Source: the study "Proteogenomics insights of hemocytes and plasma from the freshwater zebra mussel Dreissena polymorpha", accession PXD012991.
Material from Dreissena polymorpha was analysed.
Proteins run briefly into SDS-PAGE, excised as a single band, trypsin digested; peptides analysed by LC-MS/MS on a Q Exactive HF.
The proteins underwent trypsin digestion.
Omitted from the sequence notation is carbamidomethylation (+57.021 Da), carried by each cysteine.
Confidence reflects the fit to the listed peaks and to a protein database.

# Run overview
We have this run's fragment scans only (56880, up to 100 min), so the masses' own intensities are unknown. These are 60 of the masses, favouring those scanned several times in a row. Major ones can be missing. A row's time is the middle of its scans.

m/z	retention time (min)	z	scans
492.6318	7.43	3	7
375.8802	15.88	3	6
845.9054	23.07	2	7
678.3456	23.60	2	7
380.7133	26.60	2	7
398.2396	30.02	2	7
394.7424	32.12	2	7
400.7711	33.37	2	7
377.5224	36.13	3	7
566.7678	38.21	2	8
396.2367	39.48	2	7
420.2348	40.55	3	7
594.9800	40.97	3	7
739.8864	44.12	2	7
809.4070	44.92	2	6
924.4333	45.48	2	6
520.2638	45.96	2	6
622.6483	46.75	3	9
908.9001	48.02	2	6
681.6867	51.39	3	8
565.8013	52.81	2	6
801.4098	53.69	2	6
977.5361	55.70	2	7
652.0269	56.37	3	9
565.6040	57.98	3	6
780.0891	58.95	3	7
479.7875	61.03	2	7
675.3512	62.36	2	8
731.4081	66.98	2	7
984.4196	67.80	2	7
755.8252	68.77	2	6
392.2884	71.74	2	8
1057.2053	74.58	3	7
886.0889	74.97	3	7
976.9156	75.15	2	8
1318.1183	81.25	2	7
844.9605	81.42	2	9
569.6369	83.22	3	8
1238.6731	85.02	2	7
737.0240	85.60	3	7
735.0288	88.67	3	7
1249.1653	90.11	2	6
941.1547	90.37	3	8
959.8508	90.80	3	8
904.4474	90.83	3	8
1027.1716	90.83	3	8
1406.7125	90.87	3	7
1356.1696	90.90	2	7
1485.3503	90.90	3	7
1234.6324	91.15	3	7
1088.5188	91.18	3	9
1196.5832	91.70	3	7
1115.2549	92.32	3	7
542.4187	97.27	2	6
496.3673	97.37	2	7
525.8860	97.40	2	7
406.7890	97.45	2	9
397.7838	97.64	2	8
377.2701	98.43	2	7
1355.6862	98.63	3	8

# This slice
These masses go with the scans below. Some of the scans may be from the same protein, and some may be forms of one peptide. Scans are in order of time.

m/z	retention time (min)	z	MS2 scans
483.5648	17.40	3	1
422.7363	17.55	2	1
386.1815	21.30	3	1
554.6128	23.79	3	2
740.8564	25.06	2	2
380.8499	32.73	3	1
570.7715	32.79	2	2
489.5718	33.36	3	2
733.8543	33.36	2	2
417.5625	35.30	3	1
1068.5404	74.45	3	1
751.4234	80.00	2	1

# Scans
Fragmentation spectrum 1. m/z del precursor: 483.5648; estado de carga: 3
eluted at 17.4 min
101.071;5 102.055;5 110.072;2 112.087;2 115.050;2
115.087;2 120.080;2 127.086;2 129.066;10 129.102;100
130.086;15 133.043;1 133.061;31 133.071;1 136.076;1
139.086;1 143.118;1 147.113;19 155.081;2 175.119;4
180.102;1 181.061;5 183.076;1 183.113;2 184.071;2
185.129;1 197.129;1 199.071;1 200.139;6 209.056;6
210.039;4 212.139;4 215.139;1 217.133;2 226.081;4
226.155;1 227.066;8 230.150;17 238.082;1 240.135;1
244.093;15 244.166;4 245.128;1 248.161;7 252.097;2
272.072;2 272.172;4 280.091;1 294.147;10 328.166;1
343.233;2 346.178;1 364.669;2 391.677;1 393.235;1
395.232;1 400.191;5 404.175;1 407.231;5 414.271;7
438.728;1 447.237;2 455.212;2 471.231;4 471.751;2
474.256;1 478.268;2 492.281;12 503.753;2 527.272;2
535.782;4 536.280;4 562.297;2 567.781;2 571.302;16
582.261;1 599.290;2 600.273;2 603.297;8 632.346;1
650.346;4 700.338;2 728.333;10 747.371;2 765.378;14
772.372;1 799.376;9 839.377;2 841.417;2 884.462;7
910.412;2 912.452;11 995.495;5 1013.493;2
Peptide: DQAQRDQEALM[Oxidation]K (0.99)
Assigned peaks: 101.071 Q immonium, 102.055 E immonium, 112.087 R-NH3 immonium, 129.102 y1-H2O, 130.086 y1-NH3, 147.113 y1, 226.081 b2-H2O, 227.066 b2-NH3, 230.150 y2-CH4SO, 244.093 b2, 294.147 y2, 343.233 y3-CH4SO, 407.231 y3, 414.271 y4-CH4SO, 471.751 y8-CH4SO 2+, 478.268 y4, 503.753 y8 2+, 535.782 y9-CH4SO 2+, 536.280 y9-CH4SO 2+ 13C, 567.781 y9 2+, 571.302 y10-CH4SO 2+, 582.261 b5-NH3, 599.290 b5, 603.297 y10 2+

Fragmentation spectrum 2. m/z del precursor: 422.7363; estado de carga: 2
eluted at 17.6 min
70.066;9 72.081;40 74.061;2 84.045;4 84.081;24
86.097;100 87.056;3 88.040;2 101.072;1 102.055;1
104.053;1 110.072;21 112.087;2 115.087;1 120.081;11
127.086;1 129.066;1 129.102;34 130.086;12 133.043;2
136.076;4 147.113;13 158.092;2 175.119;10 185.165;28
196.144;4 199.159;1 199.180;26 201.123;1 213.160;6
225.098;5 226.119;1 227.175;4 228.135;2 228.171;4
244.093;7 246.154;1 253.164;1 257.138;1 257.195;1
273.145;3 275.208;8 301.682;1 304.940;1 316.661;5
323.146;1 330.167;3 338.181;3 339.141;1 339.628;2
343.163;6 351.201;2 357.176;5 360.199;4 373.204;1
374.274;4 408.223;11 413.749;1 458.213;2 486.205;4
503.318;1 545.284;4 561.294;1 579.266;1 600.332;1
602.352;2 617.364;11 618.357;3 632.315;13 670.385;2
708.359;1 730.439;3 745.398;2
Peptide: VLSHGGFK (0.99)
Assigned peaks: 72.081 V immonium, 84.081 K-NH3 immonium, 86.097 L/I immonium, 110.072 H immonium, 120.081 F immonium, 129.102 y1-H2O, 130.086 y1-NH3, 147.113 y1, 185.165 a2, 201.123 int. LS, 213.160 b2, 225.098 int. SH, 273.145 y5 2+, 316.661 y6 2+, 338.181 int. LSH, 339.141 int. SHGG, 351.201 y3, 373.204 y7 2+, 408.223 y4, 545.284 y5, 632.315 y6, 745.398 y7

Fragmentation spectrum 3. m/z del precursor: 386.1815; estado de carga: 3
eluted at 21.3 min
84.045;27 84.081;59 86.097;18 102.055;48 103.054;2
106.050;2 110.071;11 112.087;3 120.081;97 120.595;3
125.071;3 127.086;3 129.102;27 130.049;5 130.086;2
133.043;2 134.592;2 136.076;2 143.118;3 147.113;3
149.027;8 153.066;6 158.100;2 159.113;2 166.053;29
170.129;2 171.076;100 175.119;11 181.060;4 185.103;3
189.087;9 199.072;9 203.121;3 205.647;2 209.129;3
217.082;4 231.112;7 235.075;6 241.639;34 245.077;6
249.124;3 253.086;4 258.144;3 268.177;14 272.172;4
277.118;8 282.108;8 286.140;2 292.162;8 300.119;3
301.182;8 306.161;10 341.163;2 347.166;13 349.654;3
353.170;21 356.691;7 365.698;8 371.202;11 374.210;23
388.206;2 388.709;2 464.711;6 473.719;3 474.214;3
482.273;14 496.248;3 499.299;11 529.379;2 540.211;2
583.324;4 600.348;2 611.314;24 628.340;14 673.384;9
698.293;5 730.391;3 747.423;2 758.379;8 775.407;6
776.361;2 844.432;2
Peptide: KRVDEFESM[Oxidation] (0.99)
Assigned peaks: 84.045 E-H2O immonium, 84.081 K-NH3 immonium, 102.055 E immonium, 112.087 R-NH3 immonium, 120.081 F immonium, 134.592 b2-NH3 2+, 166.053 y1, 189.087 y2-CH4SO, 235.075 y2-H2O, 241.639 b4-NH3 2+, 253.086 y2, 268.177 b2-NH3, 306.161 b5-NH3 2+, 371.202 int. RVD, 388.206 b6 2+, 482.273 b4-NH3, 496.248 b8 2+, 499.299 b4, 600.348 a5, 611.314 b5-NH3, 628.340 b5, 758.379 b6-NH3, 775.407 b6

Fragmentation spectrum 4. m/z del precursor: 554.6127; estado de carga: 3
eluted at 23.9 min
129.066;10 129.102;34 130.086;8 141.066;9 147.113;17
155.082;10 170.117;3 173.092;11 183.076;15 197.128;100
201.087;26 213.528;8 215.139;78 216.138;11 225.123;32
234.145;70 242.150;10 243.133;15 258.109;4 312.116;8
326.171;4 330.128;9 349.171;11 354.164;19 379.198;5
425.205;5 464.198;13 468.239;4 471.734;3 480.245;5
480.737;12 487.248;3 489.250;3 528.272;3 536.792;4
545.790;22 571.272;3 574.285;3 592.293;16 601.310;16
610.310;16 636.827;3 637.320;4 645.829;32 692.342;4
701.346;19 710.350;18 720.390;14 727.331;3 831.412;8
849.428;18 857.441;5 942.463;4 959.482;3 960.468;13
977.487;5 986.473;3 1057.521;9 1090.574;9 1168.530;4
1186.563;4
Peptide: ELEAELQEKKDDSK (0.99)
Assigned peaks: 129.102 y1-H2O, 130.086 y1-NH3, 147.113 y1, 173.092 int. EA-CO, 183.076 int. EA-H2O, 201.087 int. EA, 215.139 a2, 225.123 b2-H2O, 234.145 y2, 242.150 int. LQ, 243.133 b2, 258.109 int. QE, 312.116 int. EAE-H2O, 330.128 int. EAE, 349.171 y3, 354.164 b3-H2O, 425.205 b4-H2O, 464.198 y4, 480.245 y8-H2O 2+, 480.737 y8-NH3 2+, 487.248 int. KKDD, 489.250 y8 2+, 545.790 y9 2+, 574.285 y5-H2O, 592.293 y5, 601.310 y10-H2O 2+, 610.310 y10 2+, 636.827 y11-H2O 2+, 637.320 y11-NH3 2+, 645.829 y11 2+, 701.346 y12-H2O 2+, 710.350 y12 2+, 720.390 y6, 831.412 y7-H2O, 849.428 y7, 959.482 y8-H2O, 960.468 y8-NH3, 977.487 y8, 1090.574 y9

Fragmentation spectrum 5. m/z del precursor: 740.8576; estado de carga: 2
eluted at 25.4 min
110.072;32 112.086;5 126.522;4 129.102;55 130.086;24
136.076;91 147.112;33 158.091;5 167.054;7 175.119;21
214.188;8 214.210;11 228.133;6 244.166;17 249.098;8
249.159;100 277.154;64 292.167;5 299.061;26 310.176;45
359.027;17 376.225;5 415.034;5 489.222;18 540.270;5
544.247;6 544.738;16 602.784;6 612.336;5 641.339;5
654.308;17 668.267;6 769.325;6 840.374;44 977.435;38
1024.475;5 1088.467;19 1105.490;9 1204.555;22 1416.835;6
Peptide: YIVQHADNTEYK (0.99)
Assigned peaks: 110.072 H immonium, 129.102 y1-H2O, 130.086 y1-NH3, 136.076 Y immonium, 147.112 y1, 228.133 int. VQ, 249.159 a2, 277.154 b2, 292.167 y2-H2O, 310.176 y2, 376.225 b3, 489.222 y8 2+, 540.270 y4, 544.247 y9-H2O 2+, 544.738 y9-NH3 2+, 602.784 y10 2+, 641.339 b5, 654.308 y5, 769.325 y6, 840.374 y7, 977.435 y8, 1024.475 b9-H2O, 1088.467 y9-NH3, 1105.490 y9, 1204.555 y10

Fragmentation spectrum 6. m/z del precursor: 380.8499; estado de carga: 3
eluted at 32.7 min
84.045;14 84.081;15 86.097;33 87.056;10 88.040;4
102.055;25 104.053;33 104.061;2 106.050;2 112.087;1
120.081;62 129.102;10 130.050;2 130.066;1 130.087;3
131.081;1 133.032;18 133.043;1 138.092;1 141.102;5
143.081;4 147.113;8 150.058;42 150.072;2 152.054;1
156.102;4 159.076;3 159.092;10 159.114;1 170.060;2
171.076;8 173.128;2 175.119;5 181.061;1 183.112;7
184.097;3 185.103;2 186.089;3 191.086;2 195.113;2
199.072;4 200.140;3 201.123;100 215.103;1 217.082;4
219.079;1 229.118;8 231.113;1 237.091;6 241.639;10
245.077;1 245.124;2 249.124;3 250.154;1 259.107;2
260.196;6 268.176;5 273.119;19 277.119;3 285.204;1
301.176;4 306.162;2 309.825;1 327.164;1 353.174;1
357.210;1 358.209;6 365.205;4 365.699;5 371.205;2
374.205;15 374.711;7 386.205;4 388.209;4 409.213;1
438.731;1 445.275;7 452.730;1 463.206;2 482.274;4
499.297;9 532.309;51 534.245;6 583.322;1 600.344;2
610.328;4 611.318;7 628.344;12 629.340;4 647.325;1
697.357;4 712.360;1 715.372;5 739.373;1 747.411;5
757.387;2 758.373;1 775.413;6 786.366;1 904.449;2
Relative to scan 3, this peptide measures about 15.99 Da lighter. Recurring here: scan 3's b4, b5, b6 and b6 2+. Moved by the same mass: that scan's y1 to 150.058, y2 to 237.091.
Peptide: KRVDEFESM (0.99)
Assigned peaks: 84.045 E-H2O immonium, 84.081 K-NH3 immonium, 88.040 D immonium, 102.055 E immonium, 104.053 M immonium, 112.087 R-NH3 immonium, 120.081 F immonium, 150.058 y1, 219.079 y2-H2O, 237.091 y2, 241.639 b4-NH3 2+, 250.154 b4 2+, 268.176 b2-NH3, 285.204 b2, 306.162 b5-NH3 2+, 371.205 int. RVD, 388.209 b6 2+, 452.730 b7 2+, 482.274 b4-NH3, 499.297 b4, 600.344 a5, 610.328 b5-H2O, 611.318 b5-NH3, 628.344 b5, 747.411 a6, 757.387 b6-H2O, 758.373 b6-NH3, 775.413 b6, 904.449 b7

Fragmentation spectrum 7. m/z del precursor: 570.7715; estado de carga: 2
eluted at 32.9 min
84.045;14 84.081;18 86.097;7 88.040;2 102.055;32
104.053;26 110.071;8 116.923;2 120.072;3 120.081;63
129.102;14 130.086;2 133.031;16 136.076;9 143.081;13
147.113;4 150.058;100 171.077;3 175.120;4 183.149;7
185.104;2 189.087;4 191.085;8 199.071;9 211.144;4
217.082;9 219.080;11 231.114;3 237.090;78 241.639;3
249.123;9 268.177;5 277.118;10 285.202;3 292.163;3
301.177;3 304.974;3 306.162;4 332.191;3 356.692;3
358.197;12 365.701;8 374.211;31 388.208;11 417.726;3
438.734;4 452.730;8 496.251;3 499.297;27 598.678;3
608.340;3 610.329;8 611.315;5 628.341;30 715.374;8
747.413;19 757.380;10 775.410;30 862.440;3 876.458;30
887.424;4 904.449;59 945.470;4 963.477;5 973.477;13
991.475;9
Same neutral mass as scan 6, at another charge and at about the same time. Shared peaks include scan 6's b4, b5, b6, b6 2+, b7, b7 2+, y1 and y2.
Peptide: KRVDEFESM (0.99)
Assigned peaks: 84.045 E-H2O immonium, 84.081 K-NH3 immonium, 88.040 D immonium, 102.055 E immonium, 104.053 M immonium, 120.081 F immonium, 150.058 y1, 189.087 int. ES-CO, 199.071 int. ES-H2O, 217.082 int. ES, 219.080 y2-H2O, 237.090 y2, 241.639 b4-NH3 2+, 249.123 int. EF-CO, 268.177 b2-NH3, 277.118 int. EF, 285.202 b2, 306.162 b5-NH3 2+, 388.208 b6 2+, 452.730 b7 2+, 499.297 b4, 610.329 b5-H2O, 611.315 b5-NH3, 628.341 b5, 747.413 a6, 775.410 b6, 876.458 a7, 887.424 b7-NH3, 904.449 b7, 973.477 b8-H2O, 991.475 b8

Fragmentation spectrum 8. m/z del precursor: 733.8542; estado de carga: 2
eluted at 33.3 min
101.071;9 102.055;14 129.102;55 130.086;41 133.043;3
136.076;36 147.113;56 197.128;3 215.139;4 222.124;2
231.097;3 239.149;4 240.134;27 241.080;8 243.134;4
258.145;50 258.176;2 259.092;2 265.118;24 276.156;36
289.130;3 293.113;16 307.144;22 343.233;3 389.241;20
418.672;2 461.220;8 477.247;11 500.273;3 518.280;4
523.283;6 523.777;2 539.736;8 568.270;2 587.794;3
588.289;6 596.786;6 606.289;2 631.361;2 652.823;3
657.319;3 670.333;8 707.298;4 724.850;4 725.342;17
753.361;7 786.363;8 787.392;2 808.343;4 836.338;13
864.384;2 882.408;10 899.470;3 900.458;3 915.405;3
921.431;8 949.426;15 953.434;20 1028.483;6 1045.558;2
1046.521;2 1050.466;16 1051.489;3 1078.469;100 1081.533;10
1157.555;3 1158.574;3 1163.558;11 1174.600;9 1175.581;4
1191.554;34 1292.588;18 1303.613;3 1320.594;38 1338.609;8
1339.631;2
Peptide: YEEEREIEIEK (0.99)
Assigned peaks: 102.055 E immonium, 129.102 y1-H2O, 130.086 y1-NH3, 136.076 Y immonium, 147.113 y1, 215.139 int. EI-CO, 243.134 int. EI, 258.145 y2-H2O, 265.118 a2, 276.156 y2, 293.113 b2, 389.241 y3, 418.672 b6 2+, 500.273 y4-H2O, 518.280 y4, 523.283 y8 2+, 539.736 b8 2+, 587.794 y9 2+, 631.361 y5, 707.298 b5, 724.850 prec-H2O 2+, 725.342 prec-NH3 2+, 808.343 a6, 836.338 b6, 899.470 y7-NH3, 921.431 a7, 949.426 b7, 1045.558 y8, 1050.466 a8, 1078.469 b8, 1157.555 y9-NH3, 1163.558 a9, 1174.600 y9, 1191.554 b9, 1303.613 y10, 1320.594 b10
Probable co-eluting peptide: EEQKAEFEGLCK/2 at m/z 734.34, with 259.092 b2, 307.144 y2, 477.247 y4, 606.289 y5, 753.361 y6, 882.408 y7, 953.434 y8, 1081.533 y9

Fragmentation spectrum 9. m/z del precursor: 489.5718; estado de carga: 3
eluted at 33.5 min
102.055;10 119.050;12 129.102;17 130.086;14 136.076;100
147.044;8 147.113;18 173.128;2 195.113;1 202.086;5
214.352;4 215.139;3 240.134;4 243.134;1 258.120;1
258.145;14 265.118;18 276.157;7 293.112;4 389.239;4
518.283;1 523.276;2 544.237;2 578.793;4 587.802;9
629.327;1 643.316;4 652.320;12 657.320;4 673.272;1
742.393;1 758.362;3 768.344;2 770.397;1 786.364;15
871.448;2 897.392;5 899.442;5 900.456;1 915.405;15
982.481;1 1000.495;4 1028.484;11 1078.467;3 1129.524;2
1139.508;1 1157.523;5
The same neutral mass as scan 8, in a different charge state and at about the same time. The peaks in common include that scan's b2, b8, y1, y2, y3, y4, y8 2+ and y9 2+.
Peptide: YEEEREIEIEK (0.99)
Assigned peaks: 102.055 E immonium, 129.102 y1-H2O, 130.086 y1-NH3, 136.076 Y immonium, 147.113 y1, 215.139 int. EI-CO, 243.134 int. EI, 258.145 y2-H2O, 265.118 a2, 276.157 y2, 293.112 b2, 389.239 y3, 518.283 y4, 523.276 y8 2+, 544.237 int. EEER, 578.793 y9-H2O 2+, 587.802 y9 2+, 643.316 y10-H2O 2+, 652.320 y10 2+, 742.393 y6-H2O, 1078.467 b8

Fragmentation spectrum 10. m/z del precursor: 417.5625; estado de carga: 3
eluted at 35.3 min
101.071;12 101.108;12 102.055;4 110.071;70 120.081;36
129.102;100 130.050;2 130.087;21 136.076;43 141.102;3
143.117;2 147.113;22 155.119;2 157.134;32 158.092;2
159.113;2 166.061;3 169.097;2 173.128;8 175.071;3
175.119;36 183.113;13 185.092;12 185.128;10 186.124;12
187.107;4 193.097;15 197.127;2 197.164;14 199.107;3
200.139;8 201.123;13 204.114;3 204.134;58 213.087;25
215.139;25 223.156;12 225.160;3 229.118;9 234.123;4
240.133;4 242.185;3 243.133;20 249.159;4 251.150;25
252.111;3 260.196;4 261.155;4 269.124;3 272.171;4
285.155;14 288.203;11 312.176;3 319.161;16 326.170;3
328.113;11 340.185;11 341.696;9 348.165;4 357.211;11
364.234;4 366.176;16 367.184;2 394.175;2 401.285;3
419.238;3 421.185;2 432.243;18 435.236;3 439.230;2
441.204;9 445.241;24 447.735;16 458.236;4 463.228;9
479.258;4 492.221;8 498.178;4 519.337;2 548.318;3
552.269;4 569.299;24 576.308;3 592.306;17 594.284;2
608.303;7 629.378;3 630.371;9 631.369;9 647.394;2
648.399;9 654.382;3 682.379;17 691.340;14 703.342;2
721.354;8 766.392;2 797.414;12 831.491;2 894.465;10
Peptide: KLDPDLHLDGK (0.99)
Assigned peaks: 101.108 a1, 110.071 H immonium, 129.102 y1-H2O, 130.087 y1-NH3, 147.113 y1, 186.124 y2-H2O, 187.107 y2-NH3, 204.134 y2, 225.160 b2-NH3, 242.185 b2, 285.155 b5 2+, 319.161 y3, 326.170 int. LDP, 328.113 int. DPD, 340.185 b3-NH3, 341.696 b6 2+, 357.211 b3, 364.234 int. LHL, 366.176 int. DLH, 432.243 y4, 439.230 y8-NH3 2+, 447.735 y8 2+, 463.228 int. PDLH, 479.258 int. DLHL, 552.269 b5-NH3, 569.299 b5, 654.382 a6, 682.379 b6, 691.340 int. PDLHLD, 797.414 y7, 894.465 y8

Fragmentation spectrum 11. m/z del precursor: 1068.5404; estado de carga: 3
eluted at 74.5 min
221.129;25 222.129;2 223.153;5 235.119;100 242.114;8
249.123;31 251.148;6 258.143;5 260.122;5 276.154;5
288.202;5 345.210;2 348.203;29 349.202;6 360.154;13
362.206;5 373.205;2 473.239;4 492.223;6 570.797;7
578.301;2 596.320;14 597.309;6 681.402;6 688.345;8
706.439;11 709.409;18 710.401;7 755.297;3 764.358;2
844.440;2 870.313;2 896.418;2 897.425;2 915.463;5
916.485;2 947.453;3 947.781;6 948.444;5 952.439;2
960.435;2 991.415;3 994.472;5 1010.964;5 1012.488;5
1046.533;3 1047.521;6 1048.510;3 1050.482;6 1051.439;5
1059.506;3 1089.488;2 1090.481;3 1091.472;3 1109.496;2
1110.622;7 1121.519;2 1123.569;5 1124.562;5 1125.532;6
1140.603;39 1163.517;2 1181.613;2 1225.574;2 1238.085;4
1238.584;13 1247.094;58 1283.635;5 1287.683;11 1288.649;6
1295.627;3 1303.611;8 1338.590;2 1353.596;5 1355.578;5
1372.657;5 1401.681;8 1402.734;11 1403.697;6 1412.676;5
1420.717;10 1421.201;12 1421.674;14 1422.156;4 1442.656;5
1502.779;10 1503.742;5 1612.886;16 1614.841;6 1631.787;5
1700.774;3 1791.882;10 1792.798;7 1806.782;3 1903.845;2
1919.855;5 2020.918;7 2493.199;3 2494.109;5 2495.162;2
Peptide: TFIPHIPFDITQCETNFPQARPVSEEK picked at isotope +2 (0.90)
Assigned peaks: 221.129 a2, 222.129 a2 13C, 249.123 b2, 258.143 y2-H2O, 276.154 y2, 348.203 int. IPH, 360.154 int. PFD, 362.206 b3, 473.239 int. IPFD, 492.223 y4, 570.797 y10 2+, 578.301 b5-H2O, 596.320 b5, 681.402 a6, 688.345 y6, 709.409 b6, 844.440 y7, 896.418 y15 2+, 947.453 y24 3+, 947.781 y24 3+ 13C, 960.435 y16 2+, 1010.964 y17 2+, 1123.569 y10-NH3, 1140.603 y10, 1181.613 b10, 1238.085 y21-H2O 2+, 1238.584 y21-NH3 2+, 1247.094 y21 2+, 1287.683 y11, 1303.611 y22 2+, 1401.681 y12, 1502.779 y13, 1631.787 y14, 1919.855 y16, 2020.918 y17, 2493.199 y21

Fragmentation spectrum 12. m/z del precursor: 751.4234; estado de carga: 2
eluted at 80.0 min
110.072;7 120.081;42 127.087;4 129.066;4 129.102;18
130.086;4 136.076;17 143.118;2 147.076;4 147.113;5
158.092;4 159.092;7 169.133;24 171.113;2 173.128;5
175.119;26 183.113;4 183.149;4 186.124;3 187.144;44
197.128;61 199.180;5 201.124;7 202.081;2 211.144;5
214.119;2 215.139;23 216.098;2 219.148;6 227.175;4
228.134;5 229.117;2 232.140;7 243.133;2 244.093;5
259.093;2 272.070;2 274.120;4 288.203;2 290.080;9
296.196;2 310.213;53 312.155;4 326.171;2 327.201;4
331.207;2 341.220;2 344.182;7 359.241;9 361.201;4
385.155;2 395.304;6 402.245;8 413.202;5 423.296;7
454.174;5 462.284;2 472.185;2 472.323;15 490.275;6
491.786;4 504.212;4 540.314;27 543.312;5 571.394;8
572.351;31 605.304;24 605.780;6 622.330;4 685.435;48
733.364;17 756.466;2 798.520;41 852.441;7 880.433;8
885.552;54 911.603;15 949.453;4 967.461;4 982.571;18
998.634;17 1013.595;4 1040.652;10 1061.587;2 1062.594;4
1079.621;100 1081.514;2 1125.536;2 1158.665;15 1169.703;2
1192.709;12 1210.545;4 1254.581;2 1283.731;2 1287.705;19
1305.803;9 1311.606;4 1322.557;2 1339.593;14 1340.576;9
Peptide: TIECISLIGLAVGR (0.99)
Assigned peaks: 158.092 y1-NH3, 175.119 y1, 187.144 a2, 197.128 b2-H2O, 215.139 b2, 228.134 int. AVG, 232.140 y2, 326.171 b3-H2O, 331.207 y3, 341.220 int. GLAV, 344.182 b3, 402.245 y4, 504.212 b4, 572.351 y6, 685.435 y7, 798.520 y8, 885.552 y9, 998.634 y10, 1158.665 y11, 1287.705 y12

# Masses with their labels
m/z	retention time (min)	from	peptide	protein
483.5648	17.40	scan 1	DQAQRDQEALM[Oxidation]K	FERM domain-containing protein (A0A9D4CQT9)
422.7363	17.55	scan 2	VLSHGGFK	DZF domain-containing protein (A0A9D4H274)
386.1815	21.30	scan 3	KRVDEFESM[Oxidation]	FERM domain-containing protein (A0A9D4CQT9)
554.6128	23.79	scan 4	ELEAELQEKKDDSK	FERM domain-containing protein (A0A9D4CQT9)
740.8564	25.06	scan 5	YIVQHADNTEYK	Uncharacterized protein (A0A9D4G3B6)
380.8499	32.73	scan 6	KRVDEFESM	FERM domain-containing protein (A0A9D4CQT9)
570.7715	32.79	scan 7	KRVDEFESM	FERM domain-containing protein (A0A9D4CQT9)
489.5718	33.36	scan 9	YEEEREIEIEK	FERM domain-containing protein (A0A9D4CQT9)
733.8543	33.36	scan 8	YEEEREIEIEK	FERM domain-containing protein (A0A9D4CQT9)
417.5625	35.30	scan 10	KLDPDLHLDGK	DZF domain-containing protein (A0A9D4H274)
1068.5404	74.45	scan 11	TFIPHIPFDITQCETNFPQARPVSEEK picked at isotope +2	DZF domain-containing protein (A0A9D4H274)
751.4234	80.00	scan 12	TIECISLIGLAVGR	Uncharacterized protein (A0A9D4G3B6)

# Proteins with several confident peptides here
- Scans 1, 3, 4, 6, 7, 8 and 9: 4 peptides of FERM domain-containing protein (DPMN_055454, A0A9D4CQT9). These scans cover residues 447-458, 493-503, 513-526 and 558-566 of its 566 residues.
- Scans 2, 10 and 11: 3 peptides of DZF domain-containing protein (DPMN_130003, A0A9D4H274). These scans cover residues 51-77, 219-229 and 353-360 of its 413 residues.
- Scans 5 and 12: 2 peptides of Uncharacterized protein (DPMN_136702, A0A9D4G3B6). These scans cover residues 6-17 and 23-36 of its 832 residues.